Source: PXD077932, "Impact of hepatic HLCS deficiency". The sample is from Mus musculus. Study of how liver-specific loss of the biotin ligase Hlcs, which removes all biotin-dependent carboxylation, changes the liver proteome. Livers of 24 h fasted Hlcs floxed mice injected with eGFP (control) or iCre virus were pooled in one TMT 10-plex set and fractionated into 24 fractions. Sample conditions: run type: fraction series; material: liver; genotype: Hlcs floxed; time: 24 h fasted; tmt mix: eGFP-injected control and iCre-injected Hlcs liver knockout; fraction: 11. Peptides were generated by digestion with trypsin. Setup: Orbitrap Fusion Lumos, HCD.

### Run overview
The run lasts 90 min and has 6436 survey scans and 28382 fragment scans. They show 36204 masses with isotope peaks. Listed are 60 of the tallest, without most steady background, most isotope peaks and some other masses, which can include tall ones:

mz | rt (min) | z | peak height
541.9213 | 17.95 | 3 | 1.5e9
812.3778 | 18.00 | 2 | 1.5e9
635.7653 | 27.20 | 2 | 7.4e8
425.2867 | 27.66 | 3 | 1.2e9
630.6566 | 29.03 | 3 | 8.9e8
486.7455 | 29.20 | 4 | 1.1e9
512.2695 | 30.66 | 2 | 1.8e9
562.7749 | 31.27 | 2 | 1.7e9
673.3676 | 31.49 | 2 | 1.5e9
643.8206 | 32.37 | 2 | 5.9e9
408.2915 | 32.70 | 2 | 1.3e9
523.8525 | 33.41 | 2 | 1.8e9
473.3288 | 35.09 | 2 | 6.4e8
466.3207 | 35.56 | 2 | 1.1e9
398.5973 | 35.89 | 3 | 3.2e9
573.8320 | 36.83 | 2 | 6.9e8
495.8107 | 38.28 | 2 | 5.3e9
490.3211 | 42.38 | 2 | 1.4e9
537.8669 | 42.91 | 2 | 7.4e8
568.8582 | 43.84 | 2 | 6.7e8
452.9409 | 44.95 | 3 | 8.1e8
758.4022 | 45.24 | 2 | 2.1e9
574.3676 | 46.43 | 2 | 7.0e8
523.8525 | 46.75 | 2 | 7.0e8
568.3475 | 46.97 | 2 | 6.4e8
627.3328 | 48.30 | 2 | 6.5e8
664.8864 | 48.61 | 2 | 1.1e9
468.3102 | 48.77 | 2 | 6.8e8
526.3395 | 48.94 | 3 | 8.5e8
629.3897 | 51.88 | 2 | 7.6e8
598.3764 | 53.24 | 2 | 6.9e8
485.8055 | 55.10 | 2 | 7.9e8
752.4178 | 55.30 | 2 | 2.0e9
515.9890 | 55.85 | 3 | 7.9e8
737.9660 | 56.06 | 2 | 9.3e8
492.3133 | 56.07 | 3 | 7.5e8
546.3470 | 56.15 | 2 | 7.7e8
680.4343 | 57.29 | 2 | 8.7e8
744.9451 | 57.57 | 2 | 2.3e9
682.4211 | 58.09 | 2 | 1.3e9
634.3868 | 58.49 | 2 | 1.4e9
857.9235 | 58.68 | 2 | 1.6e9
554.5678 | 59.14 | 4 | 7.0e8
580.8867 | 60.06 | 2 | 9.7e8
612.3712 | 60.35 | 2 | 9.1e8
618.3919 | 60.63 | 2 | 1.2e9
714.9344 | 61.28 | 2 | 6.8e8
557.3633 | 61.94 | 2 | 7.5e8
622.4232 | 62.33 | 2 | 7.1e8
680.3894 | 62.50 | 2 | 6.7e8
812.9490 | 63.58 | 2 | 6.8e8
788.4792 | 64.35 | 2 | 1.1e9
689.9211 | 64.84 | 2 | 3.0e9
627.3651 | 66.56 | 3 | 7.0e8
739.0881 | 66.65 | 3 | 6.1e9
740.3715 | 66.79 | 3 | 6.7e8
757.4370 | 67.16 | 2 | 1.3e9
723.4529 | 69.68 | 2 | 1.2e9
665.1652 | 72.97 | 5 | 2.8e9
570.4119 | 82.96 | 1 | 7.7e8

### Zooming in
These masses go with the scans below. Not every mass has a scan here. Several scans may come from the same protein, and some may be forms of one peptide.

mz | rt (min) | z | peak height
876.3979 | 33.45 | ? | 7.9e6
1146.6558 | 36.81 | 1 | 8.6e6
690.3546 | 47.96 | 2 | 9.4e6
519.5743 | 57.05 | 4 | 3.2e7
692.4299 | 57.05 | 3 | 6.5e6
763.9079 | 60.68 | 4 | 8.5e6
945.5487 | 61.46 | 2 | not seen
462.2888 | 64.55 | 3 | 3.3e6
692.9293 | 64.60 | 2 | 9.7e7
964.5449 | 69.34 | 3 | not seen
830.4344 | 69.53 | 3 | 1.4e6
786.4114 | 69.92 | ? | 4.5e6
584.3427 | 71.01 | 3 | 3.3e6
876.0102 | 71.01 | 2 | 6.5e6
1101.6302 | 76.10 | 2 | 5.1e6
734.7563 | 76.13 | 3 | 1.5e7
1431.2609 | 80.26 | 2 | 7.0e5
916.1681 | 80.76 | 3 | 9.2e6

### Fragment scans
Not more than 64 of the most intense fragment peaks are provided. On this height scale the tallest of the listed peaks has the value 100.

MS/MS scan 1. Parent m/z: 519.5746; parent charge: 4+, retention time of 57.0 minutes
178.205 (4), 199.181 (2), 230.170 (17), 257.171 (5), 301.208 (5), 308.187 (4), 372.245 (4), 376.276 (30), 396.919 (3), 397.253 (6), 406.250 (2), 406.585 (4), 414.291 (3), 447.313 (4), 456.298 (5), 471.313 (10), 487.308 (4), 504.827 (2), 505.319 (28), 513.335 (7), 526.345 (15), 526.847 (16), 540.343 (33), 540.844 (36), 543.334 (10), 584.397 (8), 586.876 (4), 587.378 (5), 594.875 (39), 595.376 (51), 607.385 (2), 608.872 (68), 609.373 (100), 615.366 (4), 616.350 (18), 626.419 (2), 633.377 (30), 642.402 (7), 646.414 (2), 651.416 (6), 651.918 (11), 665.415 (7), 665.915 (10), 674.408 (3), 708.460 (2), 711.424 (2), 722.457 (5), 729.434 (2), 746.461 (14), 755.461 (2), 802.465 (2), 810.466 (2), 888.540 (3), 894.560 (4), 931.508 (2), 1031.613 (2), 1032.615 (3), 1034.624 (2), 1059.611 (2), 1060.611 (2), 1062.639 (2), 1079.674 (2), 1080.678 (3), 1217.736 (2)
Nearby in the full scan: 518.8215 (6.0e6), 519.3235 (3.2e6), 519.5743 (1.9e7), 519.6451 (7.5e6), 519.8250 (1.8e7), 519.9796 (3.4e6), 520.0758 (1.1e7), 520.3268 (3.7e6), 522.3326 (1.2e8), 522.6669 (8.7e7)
Fragment ions:
m/z 376.28: y(1)
m/z 505.32: y(2)
m/z 633.38: y(3)
m/z 746.46: y(4)
m/z 301.21: b(1)
m/z 414.29: b(2)
m/z 543.33: b(3)
m/z 642.40: b(4)
m/z 456.30: b(6)²⁺
m/z 504.83: b(7)²⁺
m/z 1079.67: b(8)
m/z 540.34: b(8)²⁺
m/z 608.87: b(9)²⁺
m/z 406.25: b(9)³⁺
m/z 665.42: b(10)²⁺
m/z 487.31: y(2)-H2O
m/z 615.37: y(3)-H2O
m/z 616.35: y(3)-NH3
m/z 308.19: y(3)-H2O²⁺
m/z 729.43: y(4)-NH3
m/z 894.56: b(6)-NH3
m/z 230.17: cleaved tag
m/z 540.84: b(8)²⁺+i
m/z 609.37: b(9)²⁺+i
m/z 665.92: b(10)²⁺+i
Top candidate: [TMT6plex]-ALEVIRPAHILQEK[TMT6plex], 99%

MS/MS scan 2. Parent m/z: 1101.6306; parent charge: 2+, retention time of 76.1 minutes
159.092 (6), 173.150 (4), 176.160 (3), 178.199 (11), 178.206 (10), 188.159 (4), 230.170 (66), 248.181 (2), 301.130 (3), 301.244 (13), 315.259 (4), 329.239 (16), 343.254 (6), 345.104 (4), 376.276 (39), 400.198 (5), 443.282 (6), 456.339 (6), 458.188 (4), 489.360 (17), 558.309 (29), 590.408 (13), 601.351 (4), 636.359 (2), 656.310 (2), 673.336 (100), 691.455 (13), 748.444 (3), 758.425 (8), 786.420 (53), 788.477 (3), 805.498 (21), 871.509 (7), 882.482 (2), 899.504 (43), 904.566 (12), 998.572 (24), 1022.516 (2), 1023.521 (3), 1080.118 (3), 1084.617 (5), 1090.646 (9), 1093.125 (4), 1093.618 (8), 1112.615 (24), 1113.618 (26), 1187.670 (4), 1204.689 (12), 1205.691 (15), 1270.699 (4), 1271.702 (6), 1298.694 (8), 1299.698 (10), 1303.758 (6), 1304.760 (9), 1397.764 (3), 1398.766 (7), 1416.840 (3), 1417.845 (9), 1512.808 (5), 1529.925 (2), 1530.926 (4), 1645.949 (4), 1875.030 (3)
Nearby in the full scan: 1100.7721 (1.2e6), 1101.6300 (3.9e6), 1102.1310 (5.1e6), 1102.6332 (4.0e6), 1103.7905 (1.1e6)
Fragment ions:
m/z 376.28: y(1)
m/z 489.36: y(2)
m/z 590.41: y(3)
m/z 691.46: y(4)
m/z 805.50: y(5)
m/z 904.57: y(6)
m/z 1090.65: y(7)
m/z 1204.69: y(8)
m/z 1303.76: y(9)
m/z 1416.84: y(10)
m/z 1529.93: y(11)
m/z 329.24: b(1)
m/z 443.28: b(2)
m/z 558.31: b(3)
m/z 673.34: b(4)
m/z 786.42: b(5)
m/z 899.50: b(6)
m/z 998.57: b(7)
m/z 1112.62: b(8)
m/z 1298.69: b(9)
m/z 1397.76: b(10)
m/z 788.48: y(5)-NH3
m/z 1187.67: y(8)-NH3
m/z 656.31: b(4)-NH3
m/z 882.48: b(6)-NH3
m/z 301.24: a(1)
m/z 758.43: a(5)
m/z 871.51: a(6)
m/z 1084.62: a(8)
m/z 1270.70: a(9)
m/z 1093.13: p-NH3²⁺
m/z 301.13: internal NW
m/z 345.10: internal NDD
m/z 400.20: internal VNW
m/z 458.19: internal NDDI
m/z 159.09: imm W
m/z 230.17: cleaved tag
m/z 1093.62: p-NH3²⁺+i
m/z 1113.62: b(8)+i
m/z 1205.69: y(8)+i
m/z 1271.70: a(9)+i
m/z 1299.70: b(9)+i
m/z 1304.76: y(9)+i
m/z 1530.93: y(11)+i
Top candidate: [TMT6plex]-VNDDIIVNWVNTTLK[TMT6plex], 99%

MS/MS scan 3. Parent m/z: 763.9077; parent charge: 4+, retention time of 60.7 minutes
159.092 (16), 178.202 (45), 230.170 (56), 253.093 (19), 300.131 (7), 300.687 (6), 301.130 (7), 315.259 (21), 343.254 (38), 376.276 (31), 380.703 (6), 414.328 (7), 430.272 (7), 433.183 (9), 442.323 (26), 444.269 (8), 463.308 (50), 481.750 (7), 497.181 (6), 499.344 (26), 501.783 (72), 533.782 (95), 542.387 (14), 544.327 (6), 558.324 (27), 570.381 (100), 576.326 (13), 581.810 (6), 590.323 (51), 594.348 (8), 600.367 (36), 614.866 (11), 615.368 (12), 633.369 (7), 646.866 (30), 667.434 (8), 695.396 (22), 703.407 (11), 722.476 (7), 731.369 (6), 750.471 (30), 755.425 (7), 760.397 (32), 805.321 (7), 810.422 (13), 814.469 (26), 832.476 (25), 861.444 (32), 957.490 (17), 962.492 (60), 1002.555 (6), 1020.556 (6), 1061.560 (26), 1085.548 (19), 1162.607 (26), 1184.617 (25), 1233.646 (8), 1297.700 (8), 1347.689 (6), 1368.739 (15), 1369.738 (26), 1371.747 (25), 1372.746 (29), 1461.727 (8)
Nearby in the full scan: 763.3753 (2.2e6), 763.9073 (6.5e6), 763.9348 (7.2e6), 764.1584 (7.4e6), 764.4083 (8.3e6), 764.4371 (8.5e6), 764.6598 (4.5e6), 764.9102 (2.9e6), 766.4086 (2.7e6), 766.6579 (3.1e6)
Fragment ions:
m/z 376.28: y(1)
m/z 463.31: y(2)
m/z 600.37: y(3)
m/z 300.69: y(3)²⁺
m/z 760.40: y(4)
m/z 380.70: y(4)²⁺
m/z 861.44: y(5)
m/z 962.49: y(6)
m/z 481.75: y(6)²⁺
m/z 1061.56: y(7)
m/z 1162.61: y(8)
m/z 581.81: y(8)²⁺
m/z 1233.65: y(9)
m/z 1347.69: y(10)
m/z 1461.73: y(11)
m/z 731.37: y(11)²⁺
m/z 343.25: b(1)
m/z 442.32: b(2)
m/z 499.34: b(3)
m/z 570.38: b(4)
m/z 667.43: b(5)
m/z 814.47: b(6)
m/z 533.78: b(8)²⁺
m/z 590.32: b(9)²⁺
m/z 646.87: b(10)²⁺
m/z 703.41: b(11)²⁺
m/z 750.47: b(6)-CH4SO
m/z 1002.56: b(8)-CH4SO
m/z 315.26: a(1)
m/z 414.33: a(2)
m/z 542.39: a(4)
m/z 253.09: internal HD
m/z 300.13: internal NNA
m/z 301.13: internal WN
m/z 497.18: internal PM[Oxidation]HD
m/z 159.09: imm W
m/z 230.17: cleaved tag
Top candidate: [TMT6plex]-IVGAPM[Oxidation]HDLLLWNNATVTTC[Carbamidomethyl]HSK[TMT6plex], 99%
Likely also present: [TMT6plex]-LVQFDTSMK[TMT6plex] (2+, m/z 763.94): y(3) 594.35, y(4) 695.40, y(5) 810.42, b(5) 832.48, y(6) 957.49, b(7) 1020.56, y(7) 1085.55, y(8) 1184.62

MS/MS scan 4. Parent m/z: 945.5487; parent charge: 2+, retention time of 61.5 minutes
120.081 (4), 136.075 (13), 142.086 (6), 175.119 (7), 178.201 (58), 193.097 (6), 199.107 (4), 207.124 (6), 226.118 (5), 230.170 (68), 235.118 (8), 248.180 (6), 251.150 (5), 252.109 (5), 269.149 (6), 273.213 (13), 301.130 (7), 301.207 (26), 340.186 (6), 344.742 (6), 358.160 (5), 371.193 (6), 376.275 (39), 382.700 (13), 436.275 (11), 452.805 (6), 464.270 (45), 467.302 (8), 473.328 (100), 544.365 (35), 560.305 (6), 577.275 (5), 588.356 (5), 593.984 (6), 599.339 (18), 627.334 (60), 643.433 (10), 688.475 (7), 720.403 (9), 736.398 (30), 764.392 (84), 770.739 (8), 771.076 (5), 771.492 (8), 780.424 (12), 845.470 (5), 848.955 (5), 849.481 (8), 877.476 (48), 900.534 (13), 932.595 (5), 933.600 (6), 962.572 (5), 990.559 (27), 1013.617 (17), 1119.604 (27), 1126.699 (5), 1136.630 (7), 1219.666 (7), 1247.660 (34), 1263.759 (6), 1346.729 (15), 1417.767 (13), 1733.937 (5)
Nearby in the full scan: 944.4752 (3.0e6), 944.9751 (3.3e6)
Fragment ions:
m/z 376.28: y(1)
m/z 473.33: y(2)
m/z 544.37: y(3)
m/z 643.43: y(4)
m/z 771.49: y(5)
m/z 900.53: y(6)
m/z 1013.62: y(7)
m/z 1126.70: y(8)
m/z 1263.76: y(9)
m/z 301.21: b(1)
m/z 464.27: b(2)
m/z 627.33: b(3)
m/z 764.39: b(4)
m/z 877.48: b(5)
m/z 990.56: b(6)
m/z 1119.60: b(7)
m/z 560.31: b(7)²⁺
m/z 1247.66: b(8)
m/z 1346.73: b(9)
m/z 1417.77: b(10)
m/z 273.21: a(1)
m/z 436.28: a(2)
m/z 599.34: a(3)
m/z 736.40: a(4)
m/z 849.48: a(5)
m/z 1219.67: a(8)
m/z 251.15: internal HL
m/z 301.13: internal YH
m/z 371.19: internal LEQ
m/z 577.28: internal YYHL
m/z 136.08: imm Y
m/z 230.17: cleaved tag
Top candidate: [TMT6plex]-AYYHLLEQVAPK[TMT6plex], 99%

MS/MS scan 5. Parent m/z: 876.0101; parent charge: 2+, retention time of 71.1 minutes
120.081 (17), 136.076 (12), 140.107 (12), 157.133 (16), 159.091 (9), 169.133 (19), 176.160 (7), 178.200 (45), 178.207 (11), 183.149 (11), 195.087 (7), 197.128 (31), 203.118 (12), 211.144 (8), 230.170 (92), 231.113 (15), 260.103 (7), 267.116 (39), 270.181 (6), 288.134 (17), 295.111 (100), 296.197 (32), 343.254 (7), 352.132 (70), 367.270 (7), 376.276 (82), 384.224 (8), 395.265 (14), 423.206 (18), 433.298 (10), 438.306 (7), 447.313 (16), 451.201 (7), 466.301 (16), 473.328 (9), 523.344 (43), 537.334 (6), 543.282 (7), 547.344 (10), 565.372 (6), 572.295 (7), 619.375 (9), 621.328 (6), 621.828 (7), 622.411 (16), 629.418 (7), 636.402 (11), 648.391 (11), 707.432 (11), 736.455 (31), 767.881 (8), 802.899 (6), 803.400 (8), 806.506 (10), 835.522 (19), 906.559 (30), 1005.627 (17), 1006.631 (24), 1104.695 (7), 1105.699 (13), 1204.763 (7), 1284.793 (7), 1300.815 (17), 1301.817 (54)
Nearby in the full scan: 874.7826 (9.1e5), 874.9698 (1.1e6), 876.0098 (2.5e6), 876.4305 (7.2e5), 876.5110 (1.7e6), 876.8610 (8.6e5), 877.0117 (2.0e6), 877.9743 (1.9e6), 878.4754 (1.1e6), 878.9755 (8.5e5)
Fragment ions:
m/z 376.28: y(1)
m/z 523.34: y(2)
m/z 622.41: y(3)
m/z 736.46: y(4)
m/z 835.52: y(5)
m/z 906.56: y(6)
m/z 1005.63: y(7)
m/z 1104.70: y(8)
m/z 1300.82: y(10)
m/z 295.11: b(2)
m/z 352.13: b(3)
m/z 451.20: b(4)
m/z 231.11: b(2)-CH4SO
m/z 288.13: b(3)-CH4SO
m/z 267.12: a(2)
m/z 423.21: a(4)
m/z 169.13: internal VP-CO
m/z 197.13: internal VP
m/z 270.18: internal VVA
m/z 296.20: internal VPV
m/z 384.22: internal VAVN
m/z 395.27: internal VPVV
m/z 466.30: internal PVVVA
m/z 565.37: internal PVVVAV
m/z 120.08: imm F
m/z 230.17: cleaved tag
Top candidate: M[Oxidation]FGVPVVVAVNVFK[TMT6plex], 99%

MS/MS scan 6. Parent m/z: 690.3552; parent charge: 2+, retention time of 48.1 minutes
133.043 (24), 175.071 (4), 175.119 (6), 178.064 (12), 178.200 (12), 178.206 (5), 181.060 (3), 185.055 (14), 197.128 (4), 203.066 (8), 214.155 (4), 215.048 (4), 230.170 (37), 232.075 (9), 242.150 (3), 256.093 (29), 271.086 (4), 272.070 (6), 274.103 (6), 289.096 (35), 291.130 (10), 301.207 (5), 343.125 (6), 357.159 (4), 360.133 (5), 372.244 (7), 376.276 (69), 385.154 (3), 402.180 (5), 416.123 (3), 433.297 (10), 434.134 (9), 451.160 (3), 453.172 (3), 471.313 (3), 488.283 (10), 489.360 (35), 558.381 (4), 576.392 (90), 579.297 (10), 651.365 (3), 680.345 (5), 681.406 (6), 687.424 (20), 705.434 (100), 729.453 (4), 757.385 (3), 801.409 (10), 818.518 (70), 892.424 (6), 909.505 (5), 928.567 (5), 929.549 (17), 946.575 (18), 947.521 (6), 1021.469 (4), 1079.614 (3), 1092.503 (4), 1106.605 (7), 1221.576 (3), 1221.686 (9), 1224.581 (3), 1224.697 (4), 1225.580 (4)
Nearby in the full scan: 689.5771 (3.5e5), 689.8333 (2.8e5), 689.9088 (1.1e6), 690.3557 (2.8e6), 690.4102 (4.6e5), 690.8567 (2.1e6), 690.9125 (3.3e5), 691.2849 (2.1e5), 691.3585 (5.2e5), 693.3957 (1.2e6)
Fragment ions:
m/z 376.28: y(1)
m/z 489.36: y(2)
m/z 576.39: y(3)
m/z 705.43: y(4)
m/z 818.52: y(5)
m/z 946.58: y(6)
m/z 1106.61: y(7)
m/z 203.07: b(2)
m/z 274.10: b(3)
m/z 434.13: b(4)
m/z 558.38: y(3)-H2O
m/z 687.42: y(4)-H2O
m/z 928.57: y(6)-H2O
m/z 929.55: y(6)-NH3
m/z 185.06: b(2)-H2O
m/z 256.09: b(3)-H2O
m/z 416.12: b(4)-H2O
m/z 175.07: a(2)
m/z 214.16: internal QL-CO
m/z 232.08: internal AC[Carbamidomethyl]
m/z 242.15: internal QL
m/z 289.10: internal C[Carbamidomethyl]Q
m/z 360.13: internal AC[Carbamidomethyl]Q
m/z 402.18: internal C[Carbamidomethyl]QL
m/z 133.04: imm C(cam)
m/z 230.17: cleaved tag
Top candidate: DSAC[Carbamidomethyl]QLESLK[TMT6plex], 99%

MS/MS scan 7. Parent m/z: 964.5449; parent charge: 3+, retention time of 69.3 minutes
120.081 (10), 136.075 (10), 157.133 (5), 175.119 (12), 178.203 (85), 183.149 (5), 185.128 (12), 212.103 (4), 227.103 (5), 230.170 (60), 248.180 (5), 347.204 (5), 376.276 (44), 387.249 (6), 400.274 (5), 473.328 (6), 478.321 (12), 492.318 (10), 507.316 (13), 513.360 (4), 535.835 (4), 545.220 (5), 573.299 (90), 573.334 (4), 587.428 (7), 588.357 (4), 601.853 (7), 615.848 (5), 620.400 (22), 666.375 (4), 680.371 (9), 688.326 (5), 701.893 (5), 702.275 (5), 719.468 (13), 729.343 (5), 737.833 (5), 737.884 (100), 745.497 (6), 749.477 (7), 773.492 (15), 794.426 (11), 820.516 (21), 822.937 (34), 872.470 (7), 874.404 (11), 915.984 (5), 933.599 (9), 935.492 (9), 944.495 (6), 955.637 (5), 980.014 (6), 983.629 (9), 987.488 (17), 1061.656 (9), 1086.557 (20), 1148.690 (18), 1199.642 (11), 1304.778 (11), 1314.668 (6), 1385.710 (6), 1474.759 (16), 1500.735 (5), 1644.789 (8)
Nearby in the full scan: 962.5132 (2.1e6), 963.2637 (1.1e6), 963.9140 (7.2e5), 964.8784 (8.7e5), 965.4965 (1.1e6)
Fragment ions:
m/z 376.28: y(1)
m/z 507.32: y(2)
m/z 620.40: y(3)
m/z 719.47: y(4)
m/z 820.52: y(5)
m/z 933.60: y(6)
m/z 1061.66: y(8)
m/z 1148.69: y(9)
m/z 1304.78: y(11)
m/z 587.43: b(1)
m/z 773.49: b(3)
m/z 387.25: b(3)²⁺
m/z 983.63: b(5)
m/z 492.32: b(5)²⁺
m/z 535.84: b(6)²⁺
m/z 615.85: b(7)²⁺
m/z 680.37: b(8)²⁺
m/z 1474.76: b(9)
m/z 737.88: b(9)²⁺
m/z 794.43: b(10)²⁺
m/z 822.94: b(11)²⁺
m/z 872.47: b(12)²⁺
m/z 915.98: b(13)²⁺
m/z 944.50: b(14)²⁺
m/z 980.01: b(15)²⁺
m/z 935.49: b(14)-H2O²⁺
m/z 745.50: a(3)
m/z 955.64: a(5)
m/z 157.13: internal AL-CO
m/z 185.13: internal AL
m/z 227.10: internal EP
m/z 702.28: internal PISC[Carbamidomethyl]ED
m/z 230.17: cleaved tag
Top candidate: [TMT6plex]-K[TMT6plex]GEPISC[Carbamidomethyl]EDLGVSGALTVLMK[TMT6plex], 99%

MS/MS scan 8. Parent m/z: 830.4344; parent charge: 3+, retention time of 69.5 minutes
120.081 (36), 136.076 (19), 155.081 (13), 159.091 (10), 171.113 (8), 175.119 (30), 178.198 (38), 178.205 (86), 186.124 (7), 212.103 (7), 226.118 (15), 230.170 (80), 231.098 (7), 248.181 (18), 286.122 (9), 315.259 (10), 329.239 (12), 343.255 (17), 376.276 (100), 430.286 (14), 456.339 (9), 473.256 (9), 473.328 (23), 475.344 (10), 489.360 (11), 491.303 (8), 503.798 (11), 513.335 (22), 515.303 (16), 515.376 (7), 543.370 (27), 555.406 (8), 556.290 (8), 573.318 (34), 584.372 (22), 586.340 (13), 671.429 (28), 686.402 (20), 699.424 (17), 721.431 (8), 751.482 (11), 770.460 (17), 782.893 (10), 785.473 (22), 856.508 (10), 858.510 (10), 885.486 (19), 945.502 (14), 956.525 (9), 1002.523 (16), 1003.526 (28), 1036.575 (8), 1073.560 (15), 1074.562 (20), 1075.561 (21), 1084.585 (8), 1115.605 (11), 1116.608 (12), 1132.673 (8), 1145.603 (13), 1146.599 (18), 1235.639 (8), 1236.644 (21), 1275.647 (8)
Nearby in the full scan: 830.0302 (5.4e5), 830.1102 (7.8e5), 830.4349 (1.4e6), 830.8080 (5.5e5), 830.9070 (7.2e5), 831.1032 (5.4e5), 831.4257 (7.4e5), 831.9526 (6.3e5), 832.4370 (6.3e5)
Fragment ions:
m/z 175.12: y(1)
m/z 573.32: y(5)
m/z 686.40: y(6)
m/z 856.51: y(8)
m/z 1073.56: y(10)
m/z 343.26: b(1)
m/z 430.29: b(2)
m/z 543.37: b(3)
m/z 671.43: b(4)
m/z 785.47: b(5)
m/z 945.50: b(6)
m/z 1002.52: b(7)
m/z 1115.61: b(8)
m/z 556.29: y(5)-NH3
m/z 315.26: a(1)
m/z 515.38: a(3)
m/z 286.12: internal PGM
m/z 230.17: cleaved tag
m/z 1116.61: b(8)+i
Top candidate: [TMT6plex]-LSLQNC[Carbamidomethyl]GLTEAGC[Carbamidomethyl]GILPGMLR, 99%

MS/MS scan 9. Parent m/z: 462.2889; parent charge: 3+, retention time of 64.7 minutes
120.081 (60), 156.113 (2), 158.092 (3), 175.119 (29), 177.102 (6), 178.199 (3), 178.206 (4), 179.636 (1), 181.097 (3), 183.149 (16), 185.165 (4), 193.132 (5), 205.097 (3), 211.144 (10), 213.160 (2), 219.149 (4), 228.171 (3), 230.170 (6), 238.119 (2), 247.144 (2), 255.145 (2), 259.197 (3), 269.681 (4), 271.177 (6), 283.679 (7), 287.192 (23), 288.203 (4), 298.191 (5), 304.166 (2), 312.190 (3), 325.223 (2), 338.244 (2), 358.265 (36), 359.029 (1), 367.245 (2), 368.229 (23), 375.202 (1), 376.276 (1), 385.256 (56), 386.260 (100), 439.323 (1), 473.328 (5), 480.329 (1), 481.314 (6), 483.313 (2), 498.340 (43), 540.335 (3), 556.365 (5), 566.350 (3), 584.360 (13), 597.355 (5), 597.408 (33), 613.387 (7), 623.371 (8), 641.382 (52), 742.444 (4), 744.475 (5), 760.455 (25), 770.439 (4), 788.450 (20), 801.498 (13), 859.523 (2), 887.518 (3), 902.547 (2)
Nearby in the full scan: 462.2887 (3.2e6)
Fragment ions:
m/z 175.12: y(1)
m/z 288.20: y(2)
m/z 385.26: y(3)
m/z 193.13: y(3)²⁺
m/z 498.34: y(4)
m/z 597.41: y(5)
m/z 744.48: y(6)
m/z 801.50: y(7)
m/z 902.55: y(8)
m/z 287.19: b(1)
m/z 386.26: b(2)
m/z 483.31: b(3)
m/z 584.36: b(4)
m/z 641.38: b(5)
m/z 788.45: b(6)
m/z 887.52: b(7)
m/z 158.09: y(1)-NH3
m/z 271.18: y(2)-NH3
m/z 367.25: y(3)-H2O
m/z 368.23: y(3)-NH3
m/z 480.33: y(4)-H2O
m/z 481.31: y(4)-NH3
m/z 566.35: b(4)-H2O
m/z 623.37: b(5)-H2O
m/z 770.44: b(6)-H2O
m/z 259.20: a(1)
m/z 358.27: a(2)
m/z 556.37: a(4)
m/z 613.39: a(5)
m/z 760.46: a(6)
m/z 859.52: a(7)
m/z 177.10: internal GF-CO
m/z 183.15: internal LP-CO
m/z 185.17: internal VL-CO
m/z 205.10: internal GF
m/z 211.14: internal LP
m/z 213.16: internal VL
m/z 219.15: internal FV-CO
m/z 247.14: internal FV
m/z 304.17: internal GFV
m/z 120.08: imm F
m/z 230.17: cleaved tag
Top candidate: [TMT6plex]-GVPTGFVLPIR, 99%

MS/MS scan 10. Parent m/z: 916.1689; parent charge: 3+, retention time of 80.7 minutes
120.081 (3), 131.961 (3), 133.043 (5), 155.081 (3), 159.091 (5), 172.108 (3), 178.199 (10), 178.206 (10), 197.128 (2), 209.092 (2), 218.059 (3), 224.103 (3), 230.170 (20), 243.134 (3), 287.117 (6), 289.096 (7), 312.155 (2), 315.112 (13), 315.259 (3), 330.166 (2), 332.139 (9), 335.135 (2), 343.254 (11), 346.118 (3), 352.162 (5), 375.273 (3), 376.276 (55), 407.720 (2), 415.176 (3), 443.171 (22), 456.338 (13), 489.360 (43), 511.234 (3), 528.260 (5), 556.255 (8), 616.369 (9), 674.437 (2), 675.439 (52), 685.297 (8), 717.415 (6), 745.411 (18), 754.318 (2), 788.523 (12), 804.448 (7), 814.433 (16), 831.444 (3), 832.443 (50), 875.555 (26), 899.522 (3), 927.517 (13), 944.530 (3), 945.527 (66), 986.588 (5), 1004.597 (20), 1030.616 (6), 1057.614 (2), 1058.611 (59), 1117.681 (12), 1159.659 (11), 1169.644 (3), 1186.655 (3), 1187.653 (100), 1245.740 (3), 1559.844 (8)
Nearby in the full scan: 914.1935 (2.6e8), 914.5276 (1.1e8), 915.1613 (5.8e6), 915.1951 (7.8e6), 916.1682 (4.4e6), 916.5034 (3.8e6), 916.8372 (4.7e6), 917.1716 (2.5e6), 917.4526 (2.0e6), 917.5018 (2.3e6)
Fragment ions:
m/z 376.28: y(1)
m/z 489.36: y(2)
m/z 675.44: y(3)
m/z 788.52: y(4)
m/z 875.56: y(5)
m/z 1004.60: y(6)
m/z 1117.68: y(7)
m/z 1245.74: y(8)
m/z 1559.84: y(11)
m/z 343.25: b(1)
m/z 456.34: b(2)
m/z 616.37: b(3)
m/z 745.41: b(4)
m/z 832.44: b(5)
m/z 945.53: b(6)
m/z 1058.61: b(7)
m/z 1187.65: b(8)
m/z 986.59: y(6)-H2O
m/z 814.43: b(5)-H2O
m/z 927.52: b(6)-H2O
m/z 1169.64: b(8)-H2O
m/z 315.26: a(1)
m/z 717.42: a(4)
m/z 804.45: a(5)
m/z 1030.62: a(7)
m/z 1159.66: a(8)
m/z 155.08: internal PG
m/z 218.06: internal GC[Carbamidomethyl]
m/z 243.13: internal LE
m/z 289.10: internal C[Carbamidomethyl]Q
m/z 312.16: internal ESL-H2O
m/z 315.11: internal PGC[Carbamidomethyl]
m/z 330.17: internal ESL
m/z 346.12: internal GC[Carbamidomethyl]Q
m/z 443.17: internal PGC[Carbamidomethyl]Q
m/z 556.26: internal PGC[Carbamidomethyl]QL
m/z 685.30: internal PGC[Carbamidomethyl]QLE
m/z 133.04: imm C(cam)
m/z 159.09: imm W
m/z 230.17: cleaved tag
Top candidate: [TMT6plex]-LLC[Carbamidomethyl]ESLLEPGC[Carbamidomethyl]QLESLWIK[TMT6plex], 99%

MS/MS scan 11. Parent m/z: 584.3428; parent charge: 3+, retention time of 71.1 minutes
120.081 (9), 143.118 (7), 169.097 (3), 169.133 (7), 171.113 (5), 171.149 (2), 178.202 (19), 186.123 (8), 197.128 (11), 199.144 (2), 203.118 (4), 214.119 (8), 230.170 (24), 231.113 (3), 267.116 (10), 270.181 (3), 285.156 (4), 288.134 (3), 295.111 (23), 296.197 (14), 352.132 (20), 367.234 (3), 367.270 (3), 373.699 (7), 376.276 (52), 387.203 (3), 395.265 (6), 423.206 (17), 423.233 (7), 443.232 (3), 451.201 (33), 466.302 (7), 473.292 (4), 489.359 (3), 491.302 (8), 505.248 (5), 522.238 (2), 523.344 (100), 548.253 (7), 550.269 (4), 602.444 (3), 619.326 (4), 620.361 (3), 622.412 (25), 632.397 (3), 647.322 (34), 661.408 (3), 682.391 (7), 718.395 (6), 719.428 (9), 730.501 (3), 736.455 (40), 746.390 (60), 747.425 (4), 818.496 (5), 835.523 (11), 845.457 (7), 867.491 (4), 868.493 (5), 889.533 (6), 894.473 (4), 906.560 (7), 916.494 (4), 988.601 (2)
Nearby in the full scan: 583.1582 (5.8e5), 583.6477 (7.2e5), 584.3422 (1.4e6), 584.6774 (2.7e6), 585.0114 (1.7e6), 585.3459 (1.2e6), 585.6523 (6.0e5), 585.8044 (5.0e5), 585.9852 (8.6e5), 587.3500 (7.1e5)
The same neutral mass as scan 5, at another charge and at about the same time. The peaks in common include scan 5's b(3), b(4), y(1), y(2), y(3), y(4), y(5) and y(6).
Fragment ions:
m/z 376.28: y(1)
m/z 523.34: y(2)
m/z 622.41: y(3)
m/z 736.46: y(4)
m/z 835.52: y(5)
m/z 906.56: y(6)
m/z 295.11: b(2)
m/z 352.13: b(3)
m/z 451.20: b(4)
m/z 548.25: b(5)
m/z 647.32: b(6)
m/z 746.39: b(7)
m/z 845.46: b(8)
m/z 916.49: b(9)
m/z 719.43: y(4)-NH3
m/z 818.50: y(5)-NH3
m/z 889.53: y(6)-NH3
m/z 988.60: y(7)-NH3
m/z 231.11: b(2)-CH4SO
m/z 288.13: b(3)-CH4SO
m/z 387.20: b(4)-CH4SO
m/z 682.39: b(7)-CH4SO
m/z 267.12: a(2)
m/z 423.21: a(4)
m/z 619.33: a(6)
m/z 718.40: a(7)
m/z 143.12: internal VA-CO
m/z 169.13: internal VP-CO
m/z 171.11: internal VA
m/z 171.15: internal VV-CO
m/z 186.12: internal VN-CO
m/z 197.13: internal VP
m/z 199.14: internal VV
m/z 214.12: internal VN
m/z 270.18: internal VVA
m/z 285.16: internal AVN
m/z 296.20: internal VPV
m/z 395.27: internal VPVV
m/z 466.30: internal PVVVA
m/z 120.08: imm F
m/z 230.17: cleaved tag
Top candidate: M[Oxidation]FGVPVVVAVNVFK[TMT6plex], 99%

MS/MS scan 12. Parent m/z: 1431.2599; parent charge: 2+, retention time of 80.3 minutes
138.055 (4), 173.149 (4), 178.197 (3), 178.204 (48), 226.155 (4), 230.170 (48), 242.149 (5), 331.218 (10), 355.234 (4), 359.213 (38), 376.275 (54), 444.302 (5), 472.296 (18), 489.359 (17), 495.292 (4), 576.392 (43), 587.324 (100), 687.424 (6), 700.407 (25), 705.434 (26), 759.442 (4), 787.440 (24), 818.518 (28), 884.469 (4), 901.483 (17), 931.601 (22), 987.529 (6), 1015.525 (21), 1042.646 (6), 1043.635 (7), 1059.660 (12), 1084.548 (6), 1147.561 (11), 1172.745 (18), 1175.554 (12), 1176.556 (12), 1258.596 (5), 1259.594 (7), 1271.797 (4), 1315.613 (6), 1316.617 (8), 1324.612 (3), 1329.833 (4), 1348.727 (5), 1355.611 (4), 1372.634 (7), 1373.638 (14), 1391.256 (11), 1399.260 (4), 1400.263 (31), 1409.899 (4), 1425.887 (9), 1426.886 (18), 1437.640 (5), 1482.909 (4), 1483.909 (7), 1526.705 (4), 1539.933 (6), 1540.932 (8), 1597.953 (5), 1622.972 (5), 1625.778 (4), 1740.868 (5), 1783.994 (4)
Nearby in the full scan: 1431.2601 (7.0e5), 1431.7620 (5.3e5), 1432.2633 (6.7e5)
Fragment ions:
m/z 376.28: y(1)
m/z 489.36: y(2)
m/z 576.39: y(3)
m/z 705.43: y(4)
m/z 818.52: y(5)
m/z 931.60: y(6)
m/z 1059.66: y(7)
m/z 1172.75: y(8)
m/z 1425.89: y(11)
m/z 1482.91: y(12)
m/z 1539.93: y(13)
m/z 359.21: b(1)
m/z 472.30: b(2)
m/z 587.32: b(3)
m/z 700.41: b(4)
m/z 787.44: b(5)
m/z 901.48: b(6)
m/z 1015.53: b(7)
m/z 1175.55: b(8)
m/z 687.42: y(4)-H2O
m/z 1622.97: y(14)-CH4SO
m/z 1258.60: b(9)-CH4SO
m/z 1315.61: b(10)-CH4SO
m/z 1372.63: b(11)-CH4SO
m/z 1526.71: b(13)-CH4SO
m/z 1625.78: b(14)-CH4SO
m/z 331.22: a(1)
m/z 444.30: a(2)
m/z 759.44: a(5)
m/z 987.53: a(7)
m/z 1147.56: a(8)
m/z 1399.26: p-CH4SO²⁺
m/z 242.15: internal LQ
m/z 355.23: internal LQL
m/z 495.29: internal PGVLQ
m/z 230.17: cleaved tag
m/z 1176.56: b(8)+i
m/z 1259.59: b(9)-CH4SO+i
m/z 1316.62: b(10)-CH4SO+i
m/z 1483.91: y(12)+i
m/z 1540.93: y(13)+i
Top candidate: [TMT6plex]-ELDLSNNC[Carbamidomethyl]M[Oxidation]GGPGVLQLLESLK[TMT6plex], 99%

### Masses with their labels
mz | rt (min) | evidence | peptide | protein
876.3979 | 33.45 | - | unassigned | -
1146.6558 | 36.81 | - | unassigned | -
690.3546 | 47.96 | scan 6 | DSAC[Carbamidomethyl]QLESLK[TMT6plex] | Rnh1
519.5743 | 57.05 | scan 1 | [TMT6plex]-ALEVIRPAHILQEK[TMT6plex] | Eif3a
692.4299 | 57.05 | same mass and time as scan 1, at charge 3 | [TMT6plex]-ALEVIRPAHILQEK[TMT6plex] | Eif3a
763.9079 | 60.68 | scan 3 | [TMT6plex]-IVGAPM[Oxidation]HDLLLWNNATVTTC[Carbamidomethyl]HSK[TMT6plex] | Mthfd1
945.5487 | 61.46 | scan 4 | [TMT6plex]-AYYHLLEQVAPK[TMT6plex] | Lcp1
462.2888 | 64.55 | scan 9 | [TMT6plex]-GVPTGFVLPIR | Mthfd1
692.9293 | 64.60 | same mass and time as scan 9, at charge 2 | [TMT6plex]-GVPTGFVLPIR | Mthfd1
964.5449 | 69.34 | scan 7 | [TMT6plex]-K[TMT6plex]GEPISC[Carbamidomethyl]EDLGVSGALTVLMK[TMT6plex] | Mthfd1
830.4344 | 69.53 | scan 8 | [TMT6plex]-LSLQNC[Carbamidomethyl]GLTEAGC[Carbamidomethyl]GILPGMLR | Rnh1
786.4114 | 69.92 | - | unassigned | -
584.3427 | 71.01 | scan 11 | M[Oxidation]FGVPVVVAVNVFK[TMT6plex] | Mthfd1
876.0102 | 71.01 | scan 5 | M[Oxidation]FGVPVVVAVNVFK[TMT6plex] | Mthfd1
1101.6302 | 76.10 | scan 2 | [TMT6plex]-VNDDIIVNWVNTTLK[TMT6plex] | Lcp1
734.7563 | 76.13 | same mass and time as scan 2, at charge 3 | [TMT6plex]-VNDDIIVNWVNTTLK[TMT6plex] | Lcp1
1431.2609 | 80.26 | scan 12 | [TMT6plex]-ELDLSNNC[Carbamidomethyl]M[Oxidation]GGPGVLQLLESLK[TMT6plex] | Rnh1
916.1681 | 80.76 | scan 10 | [TMT6plex]-LLC[Carbamidomethyl]ESLLEPGC[Carbamidomethyl]QLESLWIK[TMT6plex] | Rnh1

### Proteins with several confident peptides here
- Scans 2 and 4: 2 peptides of Plastin-2 (Lcp1, Q61233). These scans cover residues 298-309 and 516-530 of its 627 residues.
- Scans 3, 5, 7, 9 and 11: 4 peptides of C-1-tetrahydrofolate synthase, cytoplasmic (Mthfd1, Q922D8). These scans cover residues 176-198, 596-616, 747-760 and 879-889 of its 935 residues.
- Scans 6, 8, 10 and 12: 4 peptides of Ribonuclease inhibitor (Rnh1, Q91VI7). These scans cover residues 85-105, 191-200, 298-316 and 397-418 of its 456 residues.